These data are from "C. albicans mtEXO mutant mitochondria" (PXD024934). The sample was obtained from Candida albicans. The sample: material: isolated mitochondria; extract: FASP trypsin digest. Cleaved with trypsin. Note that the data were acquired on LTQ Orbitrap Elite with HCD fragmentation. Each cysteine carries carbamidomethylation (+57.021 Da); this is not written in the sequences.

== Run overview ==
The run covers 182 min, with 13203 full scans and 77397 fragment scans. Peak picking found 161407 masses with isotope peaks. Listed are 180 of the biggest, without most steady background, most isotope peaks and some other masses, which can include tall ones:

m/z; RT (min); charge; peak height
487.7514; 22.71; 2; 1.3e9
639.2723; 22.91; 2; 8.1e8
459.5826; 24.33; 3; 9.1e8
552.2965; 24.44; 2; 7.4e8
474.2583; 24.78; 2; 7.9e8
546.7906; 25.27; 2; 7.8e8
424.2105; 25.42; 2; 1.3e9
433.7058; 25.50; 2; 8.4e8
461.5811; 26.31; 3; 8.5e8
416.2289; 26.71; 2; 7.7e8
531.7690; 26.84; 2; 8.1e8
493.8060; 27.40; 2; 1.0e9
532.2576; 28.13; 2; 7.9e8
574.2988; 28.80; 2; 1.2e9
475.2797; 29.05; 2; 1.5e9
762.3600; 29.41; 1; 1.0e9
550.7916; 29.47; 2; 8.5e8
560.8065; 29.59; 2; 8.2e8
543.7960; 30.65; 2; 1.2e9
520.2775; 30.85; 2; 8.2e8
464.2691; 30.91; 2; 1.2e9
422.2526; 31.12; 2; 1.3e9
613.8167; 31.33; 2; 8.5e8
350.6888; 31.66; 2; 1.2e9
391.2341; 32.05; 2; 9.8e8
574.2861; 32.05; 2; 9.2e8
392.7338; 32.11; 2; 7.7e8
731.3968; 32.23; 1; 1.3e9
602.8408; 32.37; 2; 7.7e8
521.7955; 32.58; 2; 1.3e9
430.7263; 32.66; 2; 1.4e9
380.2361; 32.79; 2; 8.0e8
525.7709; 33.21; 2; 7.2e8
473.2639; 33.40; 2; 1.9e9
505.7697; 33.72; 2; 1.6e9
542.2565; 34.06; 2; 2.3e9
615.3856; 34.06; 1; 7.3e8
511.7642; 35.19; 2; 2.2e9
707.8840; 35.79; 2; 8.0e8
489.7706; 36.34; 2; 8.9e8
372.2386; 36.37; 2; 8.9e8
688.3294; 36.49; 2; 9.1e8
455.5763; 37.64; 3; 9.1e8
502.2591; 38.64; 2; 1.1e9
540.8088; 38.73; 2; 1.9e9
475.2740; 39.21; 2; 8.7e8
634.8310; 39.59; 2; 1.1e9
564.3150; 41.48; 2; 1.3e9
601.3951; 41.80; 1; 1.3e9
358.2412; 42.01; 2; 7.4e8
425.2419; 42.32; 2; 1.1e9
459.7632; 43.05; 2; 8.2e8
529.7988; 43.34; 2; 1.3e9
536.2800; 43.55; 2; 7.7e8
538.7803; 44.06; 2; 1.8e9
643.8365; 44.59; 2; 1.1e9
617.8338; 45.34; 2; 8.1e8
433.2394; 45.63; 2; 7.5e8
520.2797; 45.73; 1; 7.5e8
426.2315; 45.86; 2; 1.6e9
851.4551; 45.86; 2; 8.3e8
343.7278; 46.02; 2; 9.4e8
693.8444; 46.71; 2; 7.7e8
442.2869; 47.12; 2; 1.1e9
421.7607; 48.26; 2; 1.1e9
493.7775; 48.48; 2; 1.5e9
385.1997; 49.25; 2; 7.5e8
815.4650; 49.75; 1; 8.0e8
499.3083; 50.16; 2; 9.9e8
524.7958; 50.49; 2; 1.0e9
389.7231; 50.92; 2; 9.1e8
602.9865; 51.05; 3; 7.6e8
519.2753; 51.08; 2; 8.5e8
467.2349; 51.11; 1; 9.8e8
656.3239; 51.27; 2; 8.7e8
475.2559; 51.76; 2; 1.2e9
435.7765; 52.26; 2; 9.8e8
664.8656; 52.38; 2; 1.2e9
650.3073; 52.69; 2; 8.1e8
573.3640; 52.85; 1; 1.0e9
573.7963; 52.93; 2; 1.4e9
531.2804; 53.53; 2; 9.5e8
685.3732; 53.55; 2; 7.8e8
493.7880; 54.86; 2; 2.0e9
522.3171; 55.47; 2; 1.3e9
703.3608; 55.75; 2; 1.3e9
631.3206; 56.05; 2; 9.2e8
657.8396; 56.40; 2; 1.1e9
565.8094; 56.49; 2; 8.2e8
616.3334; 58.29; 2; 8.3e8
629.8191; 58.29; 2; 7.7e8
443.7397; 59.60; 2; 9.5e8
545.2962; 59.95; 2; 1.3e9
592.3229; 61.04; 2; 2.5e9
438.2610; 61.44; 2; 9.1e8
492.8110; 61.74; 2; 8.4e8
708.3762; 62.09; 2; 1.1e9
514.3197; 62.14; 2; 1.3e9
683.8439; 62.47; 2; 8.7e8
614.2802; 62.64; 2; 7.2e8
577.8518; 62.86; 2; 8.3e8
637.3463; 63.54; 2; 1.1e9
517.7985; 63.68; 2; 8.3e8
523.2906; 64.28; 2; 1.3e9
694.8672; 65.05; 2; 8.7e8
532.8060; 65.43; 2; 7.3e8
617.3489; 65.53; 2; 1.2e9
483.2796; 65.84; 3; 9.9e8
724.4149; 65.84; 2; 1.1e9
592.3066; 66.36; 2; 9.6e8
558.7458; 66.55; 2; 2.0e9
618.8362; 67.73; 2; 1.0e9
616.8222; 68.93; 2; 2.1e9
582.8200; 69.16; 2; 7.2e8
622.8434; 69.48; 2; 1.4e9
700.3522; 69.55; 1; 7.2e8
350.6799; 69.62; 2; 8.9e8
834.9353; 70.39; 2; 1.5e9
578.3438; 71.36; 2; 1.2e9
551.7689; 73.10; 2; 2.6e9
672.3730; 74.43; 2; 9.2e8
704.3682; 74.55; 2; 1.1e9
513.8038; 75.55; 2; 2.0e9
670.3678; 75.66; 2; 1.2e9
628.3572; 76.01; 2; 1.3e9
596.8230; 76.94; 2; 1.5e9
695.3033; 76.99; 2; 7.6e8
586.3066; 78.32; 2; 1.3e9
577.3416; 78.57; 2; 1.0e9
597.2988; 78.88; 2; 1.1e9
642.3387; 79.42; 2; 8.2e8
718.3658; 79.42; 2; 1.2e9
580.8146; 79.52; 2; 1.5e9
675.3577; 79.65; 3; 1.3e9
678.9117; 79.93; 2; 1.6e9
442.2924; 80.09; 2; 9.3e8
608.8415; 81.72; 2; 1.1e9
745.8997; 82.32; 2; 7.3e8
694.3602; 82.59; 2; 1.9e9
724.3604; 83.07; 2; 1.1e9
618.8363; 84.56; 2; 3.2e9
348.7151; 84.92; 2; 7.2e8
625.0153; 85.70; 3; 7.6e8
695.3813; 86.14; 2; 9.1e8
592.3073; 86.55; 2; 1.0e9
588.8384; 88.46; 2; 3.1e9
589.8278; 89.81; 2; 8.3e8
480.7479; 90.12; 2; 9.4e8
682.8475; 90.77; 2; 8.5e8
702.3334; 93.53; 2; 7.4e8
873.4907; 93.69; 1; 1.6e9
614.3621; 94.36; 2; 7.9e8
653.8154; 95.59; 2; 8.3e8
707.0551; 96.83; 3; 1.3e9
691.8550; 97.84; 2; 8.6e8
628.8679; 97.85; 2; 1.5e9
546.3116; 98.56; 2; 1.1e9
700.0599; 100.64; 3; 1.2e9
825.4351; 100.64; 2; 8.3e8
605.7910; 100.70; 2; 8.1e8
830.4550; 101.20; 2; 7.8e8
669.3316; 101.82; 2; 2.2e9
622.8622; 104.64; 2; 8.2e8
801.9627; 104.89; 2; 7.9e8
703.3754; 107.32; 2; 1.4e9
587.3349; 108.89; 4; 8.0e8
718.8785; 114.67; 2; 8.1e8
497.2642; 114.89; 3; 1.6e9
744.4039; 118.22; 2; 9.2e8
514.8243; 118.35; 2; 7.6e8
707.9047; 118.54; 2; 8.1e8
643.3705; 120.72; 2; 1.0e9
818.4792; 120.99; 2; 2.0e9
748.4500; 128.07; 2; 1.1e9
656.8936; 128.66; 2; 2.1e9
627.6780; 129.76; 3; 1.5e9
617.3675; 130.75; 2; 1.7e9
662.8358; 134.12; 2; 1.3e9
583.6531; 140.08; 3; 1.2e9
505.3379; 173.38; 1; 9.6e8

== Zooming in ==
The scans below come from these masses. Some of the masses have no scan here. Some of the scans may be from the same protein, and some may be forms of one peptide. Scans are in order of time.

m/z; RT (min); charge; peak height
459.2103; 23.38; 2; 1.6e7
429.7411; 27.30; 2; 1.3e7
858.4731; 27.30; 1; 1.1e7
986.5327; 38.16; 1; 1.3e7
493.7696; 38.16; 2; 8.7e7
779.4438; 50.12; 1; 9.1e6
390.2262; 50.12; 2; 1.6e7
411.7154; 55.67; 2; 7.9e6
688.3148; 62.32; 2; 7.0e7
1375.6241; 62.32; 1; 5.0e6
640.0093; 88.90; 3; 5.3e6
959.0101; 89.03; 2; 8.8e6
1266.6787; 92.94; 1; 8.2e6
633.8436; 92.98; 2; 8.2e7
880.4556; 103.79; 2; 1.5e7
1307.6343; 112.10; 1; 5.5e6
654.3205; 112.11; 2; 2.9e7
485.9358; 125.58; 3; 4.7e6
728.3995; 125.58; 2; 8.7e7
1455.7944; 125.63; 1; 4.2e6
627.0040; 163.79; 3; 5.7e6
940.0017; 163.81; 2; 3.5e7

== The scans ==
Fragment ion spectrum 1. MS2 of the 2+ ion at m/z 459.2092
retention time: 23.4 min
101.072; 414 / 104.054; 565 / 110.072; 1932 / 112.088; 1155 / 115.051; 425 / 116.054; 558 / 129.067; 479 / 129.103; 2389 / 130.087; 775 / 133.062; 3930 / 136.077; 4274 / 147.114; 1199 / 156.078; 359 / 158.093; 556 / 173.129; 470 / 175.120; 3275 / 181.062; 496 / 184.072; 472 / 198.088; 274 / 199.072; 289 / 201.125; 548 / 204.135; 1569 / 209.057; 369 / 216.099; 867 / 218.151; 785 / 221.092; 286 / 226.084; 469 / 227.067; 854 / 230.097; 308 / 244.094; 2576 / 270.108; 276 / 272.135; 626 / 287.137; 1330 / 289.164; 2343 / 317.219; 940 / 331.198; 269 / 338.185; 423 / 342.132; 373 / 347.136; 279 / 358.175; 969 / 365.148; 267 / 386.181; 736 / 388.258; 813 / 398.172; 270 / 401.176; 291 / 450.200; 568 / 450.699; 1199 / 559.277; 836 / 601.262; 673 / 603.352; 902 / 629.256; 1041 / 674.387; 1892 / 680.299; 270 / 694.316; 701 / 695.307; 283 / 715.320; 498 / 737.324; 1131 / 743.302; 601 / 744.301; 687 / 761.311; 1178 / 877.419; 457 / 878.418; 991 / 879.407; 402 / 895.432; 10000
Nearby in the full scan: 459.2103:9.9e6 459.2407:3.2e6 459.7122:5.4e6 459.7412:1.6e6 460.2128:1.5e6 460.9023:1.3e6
Assigned peaks:
* 112.088 = R-NH3 immonium
* 136.077 = Y immonium
* 158.093 = y1-NH3
* 175.120 = y1
* 221.092 = b2
* 272.135 = y2-NH3
* 289.164 = y2
* 347.136 = b4-H2O
* 365.148 = b4
* 450.699 = prec-NH3^2+
* 601.262 = a6
* 629.256 = b6
* 680.299 = y6-NH3
* 737.324 = y7-NH3
* 743.302 = b7
Assignment: YGGSIENR + a sodium ion in place of a proton (+21.982 Da) (site open)
Estimated probability: 90%
From: Probable NADPH dehydrogenase (CAALFM_C601420CA, Q5A4J9)

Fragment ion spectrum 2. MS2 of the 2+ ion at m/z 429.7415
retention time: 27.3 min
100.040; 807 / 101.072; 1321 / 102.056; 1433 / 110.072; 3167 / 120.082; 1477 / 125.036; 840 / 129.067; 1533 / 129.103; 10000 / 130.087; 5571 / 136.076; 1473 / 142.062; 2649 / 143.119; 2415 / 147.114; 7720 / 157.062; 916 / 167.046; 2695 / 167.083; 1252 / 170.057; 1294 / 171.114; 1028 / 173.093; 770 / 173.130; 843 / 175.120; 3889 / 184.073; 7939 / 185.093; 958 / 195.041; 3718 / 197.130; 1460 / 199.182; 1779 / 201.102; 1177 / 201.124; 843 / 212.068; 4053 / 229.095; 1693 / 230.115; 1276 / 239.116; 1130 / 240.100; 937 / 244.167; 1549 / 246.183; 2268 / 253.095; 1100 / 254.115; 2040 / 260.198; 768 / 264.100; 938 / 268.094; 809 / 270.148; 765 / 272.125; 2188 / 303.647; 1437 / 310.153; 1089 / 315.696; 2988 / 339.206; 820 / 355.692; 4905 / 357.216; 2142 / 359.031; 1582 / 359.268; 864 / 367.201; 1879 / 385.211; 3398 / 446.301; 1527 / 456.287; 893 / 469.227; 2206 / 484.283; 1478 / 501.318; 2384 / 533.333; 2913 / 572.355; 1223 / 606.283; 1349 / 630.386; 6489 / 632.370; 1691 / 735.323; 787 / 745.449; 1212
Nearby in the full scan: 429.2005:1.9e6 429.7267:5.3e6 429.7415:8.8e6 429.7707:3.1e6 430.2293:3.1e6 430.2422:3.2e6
Assigned peaks:
* 129.103 = y1-H2O
* 130.087 = y1-NH3
* 147.114 = y1
* 201.102 = a2
* 212.068 = b2-NH3
* 229.095 = b2
* 246.183 = y2
* 254.115 = internal PSS-H2O
* 272.125 = internal PSS
* 315.696 = y6^2+
* 359.268 = y3
* 385.211 = internal PSSL
* 446.301 = y4
* 484.283 = internal PSSLV
* 533.333 = y5
* 630.386 = y6
Assignment: NNPSSLVK
Estimated probability: 99%
From: Probable NADPH dehydrogenase (CAALFM_C601420CA, Q5A4J9)

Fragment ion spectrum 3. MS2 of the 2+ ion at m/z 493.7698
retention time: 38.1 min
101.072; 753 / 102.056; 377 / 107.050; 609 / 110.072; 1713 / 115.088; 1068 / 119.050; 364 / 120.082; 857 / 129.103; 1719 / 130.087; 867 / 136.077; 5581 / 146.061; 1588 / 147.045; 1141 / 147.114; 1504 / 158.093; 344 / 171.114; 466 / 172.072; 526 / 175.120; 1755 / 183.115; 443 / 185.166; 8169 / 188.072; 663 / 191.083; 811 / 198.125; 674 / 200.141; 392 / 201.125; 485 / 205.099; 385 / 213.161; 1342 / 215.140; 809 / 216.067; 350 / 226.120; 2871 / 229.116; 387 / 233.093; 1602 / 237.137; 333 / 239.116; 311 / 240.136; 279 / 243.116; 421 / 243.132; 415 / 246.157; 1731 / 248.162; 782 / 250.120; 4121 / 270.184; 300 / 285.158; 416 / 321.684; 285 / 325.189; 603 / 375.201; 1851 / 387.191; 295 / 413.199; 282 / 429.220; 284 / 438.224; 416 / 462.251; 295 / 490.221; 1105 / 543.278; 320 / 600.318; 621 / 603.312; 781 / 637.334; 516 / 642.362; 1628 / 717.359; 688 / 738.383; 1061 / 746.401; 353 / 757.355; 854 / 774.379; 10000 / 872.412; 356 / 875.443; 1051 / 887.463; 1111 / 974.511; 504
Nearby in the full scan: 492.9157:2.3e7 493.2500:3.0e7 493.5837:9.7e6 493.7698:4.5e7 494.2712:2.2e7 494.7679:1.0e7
Assigned peaks:
* 102.056 = E immonium
* 158.093 = y1-NH3
* 171.114 = internal IG
* 172.072 = internal GN
* 175.120 = y1
* 185.166 = a2
* 213.161 = b2
* 246.157 = y2
* 270.184 = b3
* 285.158 = internal IGN
* 375.201 = y3
* 603.312 = y5
* 717.359 = y6
* 757.355 = y7-NH3
* 774.379 = y7
* 887.463 = y8
Assignment: VIGNIDEAR
Estimated probability: 99%
From: Probable NADPH dehydrogenase (CAALFM_C601420CA, Q5A4J9)
Probably co-isolated: NYPQVHTFNQTK/3 at m/z 492.92, with y1 147.114, y2 248.162, y5 637.334, y6 738.383, y7 875.443, y8 974.511

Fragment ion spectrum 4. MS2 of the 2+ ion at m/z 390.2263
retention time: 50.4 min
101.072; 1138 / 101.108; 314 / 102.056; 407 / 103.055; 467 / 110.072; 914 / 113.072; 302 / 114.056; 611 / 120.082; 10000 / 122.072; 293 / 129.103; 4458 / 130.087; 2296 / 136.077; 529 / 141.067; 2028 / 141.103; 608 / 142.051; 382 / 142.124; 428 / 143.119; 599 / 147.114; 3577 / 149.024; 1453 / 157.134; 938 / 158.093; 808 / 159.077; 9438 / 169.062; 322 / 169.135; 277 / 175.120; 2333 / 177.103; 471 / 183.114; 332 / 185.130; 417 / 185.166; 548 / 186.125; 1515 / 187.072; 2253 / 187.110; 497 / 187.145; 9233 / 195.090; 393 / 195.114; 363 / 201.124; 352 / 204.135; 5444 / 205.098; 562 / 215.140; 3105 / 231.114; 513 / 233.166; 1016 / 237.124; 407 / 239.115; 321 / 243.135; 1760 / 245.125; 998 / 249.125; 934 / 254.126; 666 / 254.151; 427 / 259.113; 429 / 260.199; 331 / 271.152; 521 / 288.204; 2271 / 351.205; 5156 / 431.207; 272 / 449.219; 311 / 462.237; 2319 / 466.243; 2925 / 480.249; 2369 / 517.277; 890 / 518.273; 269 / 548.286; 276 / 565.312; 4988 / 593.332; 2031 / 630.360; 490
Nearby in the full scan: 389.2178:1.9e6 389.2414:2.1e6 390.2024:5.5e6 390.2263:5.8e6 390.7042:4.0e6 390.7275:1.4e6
Assigned peaks:
* 120.082 = F immonium
* 158.093 = y1-NH3
* 175.120 = y1
* 187.145 = a2
* 215.140 = b2
* 245.125 = y2-NH3
* 449.219 = y4-NH3
* 466.243 = y4
* 548.286 = y5-NH3
* 565.312 = y5
Assignment: TLVGFSR
Estimated probability: 95%
From: Probable NADPH dehydrogenase (CAALFM_C601420CA, Q5A4J9)

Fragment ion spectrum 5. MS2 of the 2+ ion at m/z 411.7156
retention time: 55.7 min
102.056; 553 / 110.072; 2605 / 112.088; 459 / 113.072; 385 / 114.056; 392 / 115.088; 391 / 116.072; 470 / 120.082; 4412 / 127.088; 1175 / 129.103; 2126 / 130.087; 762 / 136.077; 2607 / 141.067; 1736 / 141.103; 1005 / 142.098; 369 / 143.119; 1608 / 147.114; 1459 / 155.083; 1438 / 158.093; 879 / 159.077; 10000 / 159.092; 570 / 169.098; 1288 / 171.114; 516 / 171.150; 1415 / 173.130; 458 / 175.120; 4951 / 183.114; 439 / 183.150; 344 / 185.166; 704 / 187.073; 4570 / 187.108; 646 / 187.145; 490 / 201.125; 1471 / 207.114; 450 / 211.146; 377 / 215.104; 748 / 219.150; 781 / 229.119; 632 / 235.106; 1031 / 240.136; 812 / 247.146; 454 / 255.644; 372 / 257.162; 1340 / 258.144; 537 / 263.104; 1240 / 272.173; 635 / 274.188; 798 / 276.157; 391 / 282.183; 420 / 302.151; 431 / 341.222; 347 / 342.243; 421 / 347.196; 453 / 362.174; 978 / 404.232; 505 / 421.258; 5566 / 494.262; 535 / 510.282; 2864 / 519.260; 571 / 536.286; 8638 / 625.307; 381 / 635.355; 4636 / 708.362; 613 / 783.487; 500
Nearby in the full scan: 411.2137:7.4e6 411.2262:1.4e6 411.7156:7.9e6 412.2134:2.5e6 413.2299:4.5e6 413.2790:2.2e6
Assigned peaks: -
Assignment: not identified

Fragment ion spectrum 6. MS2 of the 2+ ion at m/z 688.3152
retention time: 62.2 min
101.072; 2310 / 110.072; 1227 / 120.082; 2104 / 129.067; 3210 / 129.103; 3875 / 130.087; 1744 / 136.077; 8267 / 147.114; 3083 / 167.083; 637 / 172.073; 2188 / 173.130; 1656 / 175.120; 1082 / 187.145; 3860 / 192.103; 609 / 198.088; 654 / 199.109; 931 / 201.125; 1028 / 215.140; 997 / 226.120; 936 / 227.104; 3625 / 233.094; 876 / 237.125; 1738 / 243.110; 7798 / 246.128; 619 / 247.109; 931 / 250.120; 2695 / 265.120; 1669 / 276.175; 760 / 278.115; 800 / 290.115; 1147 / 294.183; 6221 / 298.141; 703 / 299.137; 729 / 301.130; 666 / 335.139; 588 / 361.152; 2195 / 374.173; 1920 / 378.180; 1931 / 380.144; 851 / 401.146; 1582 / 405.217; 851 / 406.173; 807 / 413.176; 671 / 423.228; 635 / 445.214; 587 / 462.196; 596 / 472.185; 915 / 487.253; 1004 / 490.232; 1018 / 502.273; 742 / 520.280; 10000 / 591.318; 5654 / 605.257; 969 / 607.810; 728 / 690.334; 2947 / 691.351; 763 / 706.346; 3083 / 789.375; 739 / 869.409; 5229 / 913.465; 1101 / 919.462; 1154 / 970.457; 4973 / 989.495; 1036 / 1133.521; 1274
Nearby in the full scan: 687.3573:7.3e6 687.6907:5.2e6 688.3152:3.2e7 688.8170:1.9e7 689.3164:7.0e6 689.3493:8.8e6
Assigned peaks:
* 101.072 = a2
* 120.082 = F immonium
* 129.067 = b2
* 129.103 = y1-H2O
* 130.087 = y1-NH3
* 136.077 = Y immonium
* 147.114 = y1
* 172.073 = internal GN
* 199.109 = internal PE-CO
* 227.104 = internal PE
* 237.125 = internal YT-CO
* 243.110 = b3
* 247.109 = internal YT-H2O
* 250.120 = internal NY-CO
* 265.120 = internal YT
* 276.175 = y2-H2O
* 278.115 = internal NY
* 294.183 = y2
* 298.141 = internal APE
* 335.139 = internal GNY
* 374.173 = internal PEF
* 378.180 = a4
* 380.144 = internal TYD
* 405.217 = y3-H2O
* 406.173 = b4
* 423.228 = y3
* 445.214 = internal APEF
* 502.273 = y4-H2O
* 520.280 = y4
* 591.318 = y5
* 706.346 = y6
* 869.409 = y7
* 970.457 = y8
* 1133.521 = y9
Assignment: AGNYTYDAPEFK
Estimated probability: 99%
From: Probable NADPH dehydrogenase (CAALFM_C601420CA, Q5A4J9)

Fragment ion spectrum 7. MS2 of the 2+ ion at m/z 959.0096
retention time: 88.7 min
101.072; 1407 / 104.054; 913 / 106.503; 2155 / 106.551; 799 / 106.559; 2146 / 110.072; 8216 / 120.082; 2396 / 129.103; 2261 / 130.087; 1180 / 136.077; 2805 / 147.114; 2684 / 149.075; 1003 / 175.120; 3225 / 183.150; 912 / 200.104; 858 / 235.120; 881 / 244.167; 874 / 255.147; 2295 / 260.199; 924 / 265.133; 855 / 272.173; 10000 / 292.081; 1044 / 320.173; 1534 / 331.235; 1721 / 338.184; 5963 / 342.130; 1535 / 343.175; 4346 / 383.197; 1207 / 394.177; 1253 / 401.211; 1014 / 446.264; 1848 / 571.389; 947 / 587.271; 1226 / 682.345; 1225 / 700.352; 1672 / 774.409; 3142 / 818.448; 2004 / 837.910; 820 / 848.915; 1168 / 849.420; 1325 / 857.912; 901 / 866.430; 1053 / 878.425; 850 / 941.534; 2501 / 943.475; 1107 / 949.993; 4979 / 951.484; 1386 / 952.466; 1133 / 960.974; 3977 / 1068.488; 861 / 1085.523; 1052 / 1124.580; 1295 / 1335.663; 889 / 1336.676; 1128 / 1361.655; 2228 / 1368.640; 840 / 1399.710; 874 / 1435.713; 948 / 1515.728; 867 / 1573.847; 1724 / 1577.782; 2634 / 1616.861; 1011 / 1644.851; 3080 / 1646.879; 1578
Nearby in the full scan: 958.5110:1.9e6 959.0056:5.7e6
Assigned peaks:
* 101.072 = Q immonium
* 136.077 = Y immonium
* 175.120 = y1
* 255.147 = y2-NH3
* 272.173 = y2
* 343.175 = b3
* 700.352 = b13-NH3^2+
* 949.993 = prec-NH3^2+
* 1399.710 = b13-NH3
* 1573.847 = y14
* 1644.851 = b15
Assignment: RADQGNQLAYLSVVEPR as its M+1 isotope
Estimated probability: 75%
Other possibilities: something unlisted - 25%
From: Probable NADPH dehydrogenase (CAALFM_C601420CA, Q5A4J9), if the peptide is right

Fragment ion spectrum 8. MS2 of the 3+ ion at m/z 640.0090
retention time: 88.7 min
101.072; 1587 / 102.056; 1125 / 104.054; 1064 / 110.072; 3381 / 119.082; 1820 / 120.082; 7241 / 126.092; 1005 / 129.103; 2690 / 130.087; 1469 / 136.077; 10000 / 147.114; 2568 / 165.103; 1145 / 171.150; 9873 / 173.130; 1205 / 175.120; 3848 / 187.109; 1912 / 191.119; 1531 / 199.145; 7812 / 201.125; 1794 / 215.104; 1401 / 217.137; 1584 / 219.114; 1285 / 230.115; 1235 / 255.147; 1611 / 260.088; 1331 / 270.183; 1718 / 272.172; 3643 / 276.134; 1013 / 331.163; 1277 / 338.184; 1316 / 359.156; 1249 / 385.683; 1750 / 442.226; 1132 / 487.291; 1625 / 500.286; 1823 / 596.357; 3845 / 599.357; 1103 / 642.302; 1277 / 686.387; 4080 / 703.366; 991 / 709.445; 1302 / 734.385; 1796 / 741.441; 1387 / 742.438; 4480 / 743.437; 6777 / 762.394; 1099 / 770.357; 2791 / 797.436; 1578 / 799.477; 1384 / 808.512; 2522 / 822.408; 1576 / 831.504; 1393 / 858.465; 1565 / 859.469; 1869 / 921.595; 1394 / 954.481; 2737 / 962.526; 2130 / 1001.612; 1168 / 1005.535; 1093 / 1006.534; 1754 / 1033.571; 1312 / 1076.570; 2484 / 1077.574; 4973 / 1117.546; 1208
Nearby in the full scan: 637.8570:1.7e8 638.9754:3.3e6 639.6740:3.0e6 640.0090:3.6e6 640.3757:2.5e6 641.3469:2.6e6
Assigned peaks:
* 101.072 = Q immonium
* 102.056 = E immonium
* 136.077 = Y immonium
* 175.120 = y1
* 255.147 = y2-NH3
* 272.172 = y2
* 385.683 = b7^2+
* 442.226 = b8^2+
* 500.286 = y4
* 599.357 = y5
* 642.302 = b6
* 686.387 = y6
* 770.357 = b7
* 799.477 = y7
* 954.481 = b9
* 1033.571 = y9
* 1117.546 = b10
Assignment: RADQGNQLAYLSVVEPR as its M+2 isotope
Estimated probability: 99%
From: Probable NADPH dehydrogenase (CAALFM_C601420CA, Q5A4J9)

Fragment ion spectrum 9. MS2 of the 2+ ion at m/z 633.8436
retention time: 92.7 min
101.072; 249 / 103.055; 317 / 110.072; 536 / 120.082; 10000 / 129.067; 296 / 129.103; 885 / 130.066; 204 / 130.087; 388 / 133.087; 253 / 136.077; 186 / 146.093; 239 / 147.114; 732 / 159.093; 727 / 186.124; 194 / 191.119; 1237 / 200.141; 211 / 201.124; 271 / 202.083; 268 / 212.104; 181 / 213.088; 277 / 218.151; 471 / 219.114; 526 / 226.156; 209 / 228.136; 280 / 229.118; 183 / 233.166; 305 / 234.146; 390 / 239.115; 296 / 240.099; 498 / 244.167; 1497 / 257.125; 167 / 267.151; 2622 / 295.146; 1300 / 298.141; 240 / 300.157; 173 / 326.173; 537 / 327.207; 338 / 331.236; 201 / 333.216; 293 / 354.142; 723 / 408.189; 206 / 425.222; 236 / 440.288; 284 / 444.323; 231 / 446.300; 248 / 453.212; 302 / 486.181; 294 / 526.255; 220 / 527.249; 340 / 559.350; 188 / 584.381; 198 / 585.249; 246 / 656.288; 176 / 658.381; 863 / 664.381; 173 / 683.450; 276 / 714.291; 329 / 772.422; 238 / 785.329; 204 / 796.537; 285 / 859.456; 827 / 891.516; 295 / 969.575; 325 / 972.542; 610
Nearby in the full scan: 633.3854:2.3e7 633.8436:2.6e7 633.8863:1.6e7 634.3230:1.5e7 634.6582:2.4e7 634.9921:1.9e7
Assigned peaks:
* 120.082 = F immonium
* 129.103 = y1-H2O
* 130.087 = y1-NH3
* 147.114 = y1
* 201.124 = internal IS
* 202.083 = internal SN
* 212.104 = internal NP
* 213.088 = internal PD
* 229.118 = internal DL
* 234.146 = y2
* 267.151 = a2
* 295.146 = b2
* 326.173 = internal PDL
* 333.216 = y3
* 446.300 = y4
* 658.381 = y6
* 772.422 = y7
* 859.456 = y8
* 972.542 = y9
Assignment: FFISNPDLVSK
Estimated probability: 99%
From: Probable NADPH dehydrogenase (CAALFM_C601420CA, Q5A4J9)

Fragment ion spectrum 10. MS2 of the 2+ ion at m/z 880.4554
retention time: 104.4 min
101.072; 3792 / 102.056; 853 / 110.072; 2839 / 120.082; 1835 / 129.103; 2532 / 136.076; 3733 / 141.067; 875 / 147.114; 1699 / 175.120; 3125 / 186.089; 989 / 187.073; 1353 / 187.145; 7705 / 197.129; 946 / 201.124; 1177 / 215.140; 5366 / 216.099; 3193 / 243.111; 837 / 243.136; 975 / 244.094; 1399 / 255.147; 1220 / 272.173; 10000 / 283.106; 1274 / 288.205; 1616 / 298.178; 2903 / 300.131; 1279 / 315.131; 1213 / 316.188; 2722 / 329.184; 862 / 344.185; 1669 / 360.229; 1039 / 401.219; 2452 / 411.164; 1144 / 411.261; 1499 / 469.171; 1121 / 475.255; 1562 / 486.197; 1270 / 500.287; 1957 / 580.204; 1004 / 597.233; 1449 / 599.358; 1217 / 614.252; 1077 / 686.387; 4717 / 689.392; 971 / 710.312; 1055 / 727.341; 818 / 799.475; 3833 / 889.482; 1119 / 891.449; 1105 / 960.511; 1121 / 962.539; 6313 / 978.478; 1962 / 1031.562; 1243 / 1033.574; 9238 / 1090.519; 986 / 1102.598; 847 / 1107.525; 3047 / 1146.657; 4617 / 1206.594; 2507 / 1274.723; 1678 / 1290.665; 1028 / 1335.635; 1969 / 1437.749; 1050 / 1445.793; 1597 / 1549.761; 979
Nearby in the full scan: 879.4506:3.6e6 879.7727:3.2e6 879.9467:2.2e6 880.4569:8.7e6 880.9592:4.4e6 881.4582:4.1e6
Assigned peaks:
* 101.072 = Q immonium
* 102.056 = E immonium
* 136.076 = Y immonium
* 175.120 = y1
* 186.089 = internal QG
* 187.073 = b2
* 201.124 = internal LS
* 216.099 = internal DQ-CO
* 243.111 = internal NQ
* 244.094 = internal DQ
* 255.147 = y2-NH3
* 272.173 = y2
* 300.131 = internal QGN
* 315.131 = b3
* 401.219 = y3
* 469.171 = b5-NH3
* 486.197 = b5
* 500.287 = y4
* 597.233 = b6-NH3
* 599.358 = y5
* 614.252 = b6
* 686.387 = y6
* 710.312 = b7-NH3
* 727.341 = b7
* 799.475 = y7
* 962.539 = y8
* 1033.574 = y9
* 1146.657 = y10
* 1274.723 = y11
* 1445.793 = y13
Assignment: ADQGNQLAYLSVVEPR
Estimated probability: 99%
From: Probable NADPH dehydrogenase (CAALFM_C601420CA, Q5A4J9)

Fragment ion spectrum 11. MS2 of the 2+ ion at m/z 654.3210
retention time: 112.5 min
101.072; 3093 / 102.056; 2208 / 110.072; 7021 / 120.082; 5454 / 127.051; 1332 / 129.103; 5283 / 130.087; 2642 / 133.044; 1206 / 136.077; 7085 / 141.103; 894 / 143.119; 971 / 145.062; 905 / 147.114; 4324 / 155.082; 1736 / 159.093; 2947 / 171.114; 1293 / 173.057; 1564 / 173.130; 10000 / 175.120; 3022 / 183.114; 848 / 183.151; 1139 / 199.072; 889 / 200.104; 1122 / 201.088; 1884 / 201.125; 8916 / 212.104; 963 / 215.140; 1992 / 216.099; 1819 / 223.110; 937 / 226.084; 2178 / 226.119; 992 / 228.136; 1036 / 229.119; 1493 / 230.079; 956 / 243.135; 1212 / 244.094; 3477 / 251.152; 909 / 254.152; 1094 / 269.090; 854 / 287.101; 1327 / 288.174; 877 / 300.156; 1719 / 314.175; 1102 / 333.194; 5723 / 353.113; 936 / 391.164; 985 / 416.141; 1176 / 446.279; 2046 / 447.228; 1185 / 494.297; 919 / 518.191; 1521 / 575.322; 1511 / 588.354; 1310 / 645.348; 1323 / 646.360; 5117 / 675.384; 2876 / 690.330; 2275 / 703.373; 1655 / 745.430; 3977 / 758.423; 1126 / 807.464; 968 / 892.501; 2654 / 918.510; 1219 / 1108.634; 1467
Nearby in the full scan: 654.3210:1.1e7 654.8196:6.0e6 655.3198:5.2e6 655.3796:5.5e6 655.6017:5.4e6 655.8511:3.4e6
Assigned peaks:
* 102.056 = E immonium
* 120.082 = F immonium
* 129.103 = y1-H2O
* 130.087 = y1-NH3
* 145.062 = a2
* 147.114 = y1
* 159.093 = W immonium
* 173.057 = b2
* 269.090 = b3-H2O
* 287.101 = b3
* 300.156 = internal VAE
* 314.175 = internal AEI
* 333.194 = y2
* 391.164 = internal NEF
* 416.141 = b4
* 446.279 = y3
* 447.228 = internal EFVA
* 575.322 = y4
* 646.360 = y5
* 745.430 = y6
* 892.501 = y7
Assignment: GDNEFVAEIWK
Estimated probability: 99%
From: Probable NADPH dehydrogenase (CAALFM_C601420CA, Q5A4J9)

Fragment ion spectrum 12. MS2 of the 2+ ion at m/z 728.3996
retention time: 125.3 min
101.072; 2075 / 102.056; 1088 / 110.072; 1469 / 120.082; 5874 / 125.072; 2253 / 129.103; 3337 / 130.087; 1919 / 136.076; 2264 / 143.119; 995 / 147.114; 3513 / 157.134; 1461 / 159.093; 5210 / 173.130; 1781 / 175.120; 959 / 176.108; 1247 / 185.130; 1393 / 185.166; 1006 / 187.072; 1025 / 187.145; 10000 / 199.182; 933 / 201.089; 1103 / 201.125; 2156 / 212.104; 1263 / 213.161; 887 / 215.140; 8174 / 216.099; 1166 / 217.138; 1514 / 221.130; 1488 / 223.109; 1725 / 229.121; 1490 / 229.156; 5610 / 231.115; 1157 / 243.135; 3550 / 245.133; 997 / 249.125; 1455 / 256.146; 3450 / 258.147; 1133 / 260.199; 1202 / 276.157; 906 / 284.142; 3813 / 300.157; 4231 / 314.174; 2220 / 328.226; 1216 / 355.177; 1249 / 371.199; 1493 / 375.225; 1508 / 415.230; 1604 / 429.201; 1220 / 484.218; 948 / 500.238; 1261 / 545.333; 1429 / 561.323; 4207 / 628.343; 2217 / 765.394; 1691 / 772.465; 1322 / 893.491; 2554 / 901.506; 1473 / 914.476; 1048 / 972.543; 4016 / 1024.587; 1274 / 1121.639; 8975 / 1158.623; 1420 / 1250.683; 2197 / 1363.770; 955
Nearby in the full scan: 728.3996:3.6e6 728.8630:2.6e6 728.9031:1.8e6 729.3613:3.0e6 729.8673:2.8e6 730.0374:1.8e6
Assigned peaks:
* 101.072 = Q immonium
* 102.056 = E immonium
* 129.103 = y1-H2O
* 130.087 = y1-NH3
* 147.114 = y1
* 159.093 = W immonium
* 173.130 = a2
* 201.125 = b2
* 258.147 = y2-H2O
* 276.157 = y2
* 300.157 = internal AEV
* 355.177 = internal PWA
* 375.225 = y3
* 545.333 = y5
* 628.343 = y11^2+
* 765.394 = b7-H2O
* 772.465 = y7
* 901.506 = y8
* 972.543 = y9
* 1158.623 = y10
Assignment: LSPWAEVQGIVEK
Estimated probability: 99%
From: Probable NADPH dehydrogenase (CAALFM_C601420CA, Q5A4J9)

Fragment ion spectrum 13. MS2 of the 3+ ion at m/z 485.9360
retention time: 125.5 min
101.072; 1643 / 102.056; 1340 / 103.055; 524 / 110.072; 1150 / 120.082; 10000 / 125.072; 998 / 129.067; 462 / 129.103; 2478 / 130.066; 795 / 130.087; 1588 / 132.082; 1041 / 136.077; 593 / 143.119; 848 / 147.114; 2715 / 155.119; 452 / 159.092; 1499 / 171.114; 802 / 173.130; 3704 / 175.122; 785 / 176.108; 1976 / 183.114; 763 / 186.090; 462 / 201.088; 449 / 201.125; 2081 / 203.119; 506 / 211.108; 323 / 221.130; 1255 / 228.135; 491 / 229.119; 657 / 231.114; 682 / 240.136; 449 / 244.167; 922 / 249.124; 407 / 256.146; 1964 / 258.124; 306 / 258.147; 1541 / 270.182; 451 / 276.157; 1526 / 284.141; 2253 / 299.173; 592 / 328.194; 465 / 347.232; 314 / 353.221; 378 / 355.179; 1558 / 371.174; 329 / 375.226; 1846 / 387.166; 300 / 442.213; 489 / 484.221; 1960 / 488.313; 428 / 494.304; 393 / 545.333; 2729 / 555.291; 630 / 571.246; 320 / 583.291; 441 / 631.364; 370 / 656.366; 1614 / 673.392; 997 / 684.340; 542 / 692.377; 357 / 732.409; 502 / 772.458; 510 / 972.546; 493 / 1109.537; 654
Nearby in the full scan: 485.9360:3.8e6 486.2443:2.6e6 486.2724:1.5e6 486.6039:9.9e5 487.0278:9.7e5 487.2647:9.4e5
Same neutral mass as scan 12, in a different charge state and at about the same time. Shared peaks include scan 12's b2, y1, y2, y3, y5, y7 and y9.
Assigned peaks:
* 101.072 = Q immonium
* 102.056 = E immonium
* 129.103 = y1-H2O
* 130.087 = y1-NH3
* 147.114 = y1
* 159.092 = W immonium
* 173.130 = a2
* 183.114 = b2-H2O
* 201.125 = b2
* 258.147 = y2-H2O
* 270.182 = a3
* 276.157 = y2
* 299.173 = internal QGI
* 328.194 = y6-H2O^2+
* 355.179 = internal PWA
* 371.174 = internal SPW
* 375.226 = y3
* 387.166 = internal WAE
* 442.213 = internal SPWA
* 484.221 = internal PWAE
* 488.313 = y4
* 545.333 = y5
* 555.291 = b5
* 583.291 = internal PWAEV
* 656.366 = y6-NH3
* 673.392 = y6
* 684.340 = b6
* 772.458 = y7
* 972.546 = y9
Assignment: LSPWAEVQGIVEK
Estimated probability: 99%
From: Probable NADPH dehydrogenase (CAALFM_C601420CA, Q5A4J9)
Probably co-isolated: FTVDDFTHFSLK/3 at m/z 486.24, with b2 249.124, y3 347.232, y4 494.304, y5 631.364, y6 732.409, y9 1109.537

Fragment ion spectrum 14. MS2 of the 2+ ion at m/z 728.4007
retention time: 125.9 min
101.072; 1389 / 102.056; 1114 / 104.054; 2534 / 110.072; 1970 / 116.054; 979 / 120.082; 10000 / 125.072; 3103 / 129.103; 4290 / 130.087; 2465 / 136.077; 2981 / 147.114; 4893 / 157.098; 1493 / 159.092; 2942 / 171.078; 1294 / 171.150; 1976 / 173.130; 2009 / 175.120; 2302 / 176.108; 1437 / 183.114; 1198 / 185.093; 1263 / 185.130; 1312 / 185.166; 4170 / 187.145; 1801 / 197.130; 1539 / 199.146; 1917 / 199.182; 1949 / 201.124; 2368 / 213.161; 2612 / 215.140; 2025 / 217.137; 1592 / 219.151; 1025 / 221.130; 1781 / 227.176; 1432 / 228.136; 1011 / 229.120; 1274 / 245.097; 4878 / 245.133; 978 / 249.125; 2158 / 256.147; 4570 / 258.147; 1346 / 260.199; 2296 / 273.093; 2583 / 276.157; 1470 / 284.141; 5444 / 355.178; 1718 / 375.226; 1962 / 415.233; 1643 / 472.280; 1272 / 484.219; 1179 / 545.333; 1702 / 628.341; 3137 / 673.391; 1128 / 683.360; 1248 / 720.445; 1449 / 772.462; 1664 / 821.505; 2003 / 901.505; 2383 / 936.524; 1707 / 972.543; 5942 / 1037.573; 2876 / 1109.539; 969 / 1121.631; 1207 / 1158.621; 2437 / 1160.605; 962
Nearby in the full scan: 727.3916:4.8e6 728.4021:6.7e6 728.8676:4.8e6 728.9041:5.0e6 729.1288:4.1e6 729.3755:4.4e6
The same neutral mass as scan 13, in a different charge state and at about the same time. The peaks in common include that scan's b2, y1, y2, y3, y5, y6, y7 and y9.
Assigned peaks:
* 101.072 = Q immonium
* 102.056 = E immonium
* 129.103 = y1-H2O
* 130.087 = y1-NH3
* 147.114 = y1
* 159.092 = W immonium
* 173.130 = a2
* 183.114 = b2-H2O
* 201.124 = b2
* 258.147 = y2-H2O
* 276.157 = y2
* 355.178 = internal PWA
* 375.226 = y3
* 484.219 = internal PWAE
* 545.333 = y5
* 628.341 = y11^2+
* 673.391 = y6
* 772.462 = y7
* 901.505 = y8
* 972.543 = y9
* 1158.621 = y10
Assignment: LSPWAEVQGIVEK
Estimated probability: 99%
From: Probable NADPH dehydrogenase (CAALFM_C601420CA, Q5A4J9)

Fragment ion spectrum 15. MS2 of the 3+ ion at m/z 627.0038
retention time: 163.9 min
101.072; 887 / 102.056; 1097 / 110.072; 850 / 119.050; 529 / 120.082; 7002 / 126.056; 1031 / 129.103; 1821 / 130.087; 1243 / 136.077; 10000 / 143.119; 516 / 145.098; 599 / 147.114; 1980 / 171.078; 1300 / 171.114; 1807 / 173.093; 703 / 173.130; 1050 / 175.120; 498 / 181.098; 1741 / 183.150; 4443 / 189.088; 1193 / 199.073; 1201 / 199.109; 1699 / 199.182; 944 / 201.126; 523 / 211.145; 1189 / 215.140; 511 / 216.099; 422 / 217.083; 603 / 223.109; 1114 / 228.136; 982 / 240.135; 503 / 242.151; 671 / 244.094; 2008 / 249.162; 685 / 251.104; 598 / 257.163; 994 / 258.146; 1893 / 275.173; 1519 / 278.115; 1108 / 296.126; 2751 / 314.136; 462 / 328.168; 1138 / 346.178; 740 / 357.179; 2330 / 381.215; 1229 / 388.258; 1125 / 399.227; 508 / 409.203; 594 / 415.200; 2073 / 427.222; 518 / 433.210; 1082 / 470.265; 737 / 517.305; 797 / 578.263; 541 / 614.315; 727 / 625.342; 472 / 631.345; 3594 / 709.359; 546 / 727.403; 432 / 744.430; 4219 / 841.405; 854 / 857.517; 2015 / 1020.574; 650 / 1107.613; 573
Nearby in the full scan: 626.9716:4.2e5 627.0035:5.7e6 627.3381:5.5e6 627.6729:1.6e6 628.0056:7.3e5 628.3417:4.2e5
Assigned peaks:
* 101.072 = Q immonium
* 102.056 = a1
* 120.082 = F immonium
* 129.103 = y1-H2O
* 130.087 = y1-NH3
* 136.077 = Y immonium
* 147.114 = y1
* 171.114 = internal PT-CO
* 181.098 = internal PT-H2O
* 183.150 = internal PI-CO
* 189.088 = a2
* 199.073 = b2-H2O
* 199.109 = internal PT
* 211.145 = internal PI
* 216.099 = internal NE-CO
* 217.083 = b2
* 223.109 = internal SY-CO
* 228.136 = internal IN
* 242.151 = internal LQ
* 244.094 = internal NE
* 251.104 = internal SY
* 257.163 = y2-H2O
* 258.146 = y2-NH3
* 275.173 = y2
* 296.126 = b3-H2O
* 314.136 = b3
* 328.168 = internal PTF-H2O
* 346.178 = internal PTF
* 357.179 = internal INE
* 388.258 = y3
* 399.227 = a4
* 427.222 = b4
* 433.210 = internal PTFS
* 470.265 = internal LINE
* 517.305 = y4
* 614.315 = y5-NH3
* 631.345 = y5
* 709.359 = internal PTFSYL
* 727.403 = y6-NH3
* 744.430 = y6
* 857.517 = y7
* 1020.574 = y8
* 1107.613 = y9
Assignment: ESPIPTFSYLINELQK
Estimated probability: 99%
From: Probable NADPH dehydrogenase (CAALFM_C601420CA, Q5A4J9)

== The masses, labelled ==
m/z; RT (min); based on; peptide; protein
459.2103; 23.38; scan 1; YGGSIENR and a sodium ion in place of a proton (+21.982 Da), position not fixed by the fragments; Probable NADPH dehydrogenase (Q5A4J9)
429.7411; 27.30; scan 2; NNPSSLVK; Probable NADPH dehydrogenase (Q5A4J9)
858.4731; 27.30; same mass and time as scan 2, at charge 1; NNPSSLVK; Probable NADPH dehydrogenase (Q5A4J9)
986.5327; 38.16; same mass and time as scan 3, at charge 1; VIGNIDEAR; Probable NADPH dehydrogenase (Q5A4J9)
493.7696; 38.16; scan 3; VIGNIDEAR; Probable NADPH dehydrogenase (Q5A4J9)
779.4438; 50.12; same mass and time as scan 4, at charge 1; TLVGFSR; Probable NADPH dehydrogenase (Q5A4J9)
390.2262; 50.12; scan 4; TLVGFSR; Probable NADPH dehydrogenase (Q5A4J9)
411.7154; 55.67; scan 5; unlabelled; -
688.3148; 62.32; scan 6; AGNYTYDAPEFK; Probable NADPH dehydrogenase (Q5A4J9)
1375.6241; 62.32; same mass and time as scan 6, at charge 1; AGNYTYDAPEFK; Probable NADPH dehydrogenase (Q5A4J9)
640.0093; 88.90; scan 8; RADQGNQLAYLSVVEPR as its M+2 isotope; Probable NADPH dehydrogenase (Q5A4J9)
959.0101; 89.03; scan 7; RADQGNQLAYLSVVEPR as its M+1 isotope (uncertain); Probable NADPH dehydrogenase (Q5A4J9), if the peptide is right
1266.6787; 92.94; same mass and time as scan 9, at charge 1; FFISNPDLVSK; Probable NADPH dehydrogenase (Q5A4J9)
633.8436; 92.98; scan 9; FFISNPDLVSK; Probable NADPH dehydrogenase (Q5A4J9)
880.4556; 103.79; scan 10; ADQGNQLAYLSVVEPR; Probable NADPH dehydrogenase (Q5A4J9)
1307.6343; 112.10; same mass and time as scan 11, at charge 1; GDNEFVAEIWK; Probable NADPH dehydrogenase (Q5A4J9)
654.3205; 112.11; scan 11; GDNEFVAEIWK; Probable NADPH dehydrogenase (Q5A4J9)
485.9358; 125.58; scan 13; LSPWAEVQGIVEK; Probable NADPH dehydrogenase (Q5A4J9)
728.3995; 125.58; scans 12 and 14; LSPWAEVQGIVEK; Probable NADPH dehydrogenase (Q5A4J9)
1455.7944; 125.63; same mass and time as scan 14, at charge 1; LSPWAEVQGIVEK; Probable NADPH dehydrogenase (Q5A4J9)
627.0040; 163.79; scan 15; ESPIPTFSYLINELQK; Probable NADPH dehydrogenase (Q5A4J9)
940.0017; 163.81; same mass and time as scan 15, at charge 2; ESPIPTFSYLINELQK; Probable NADPH dehydrogenase (Q5A4J9)

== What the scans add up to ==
- Scans 1, 2, 3, 4, 6, 8, 9, 10, 11, 12, 13, 14 and 15: 11 peptides of Probable NADPH dehydrogenase (CAALFM_C601420CA, Q5A4J9). These scans cover residues 214-221, 245-290, 304-314, 320-331, 342-359, 362-369 and 404-412 of its 413 residues. Scan 7 may belong here too.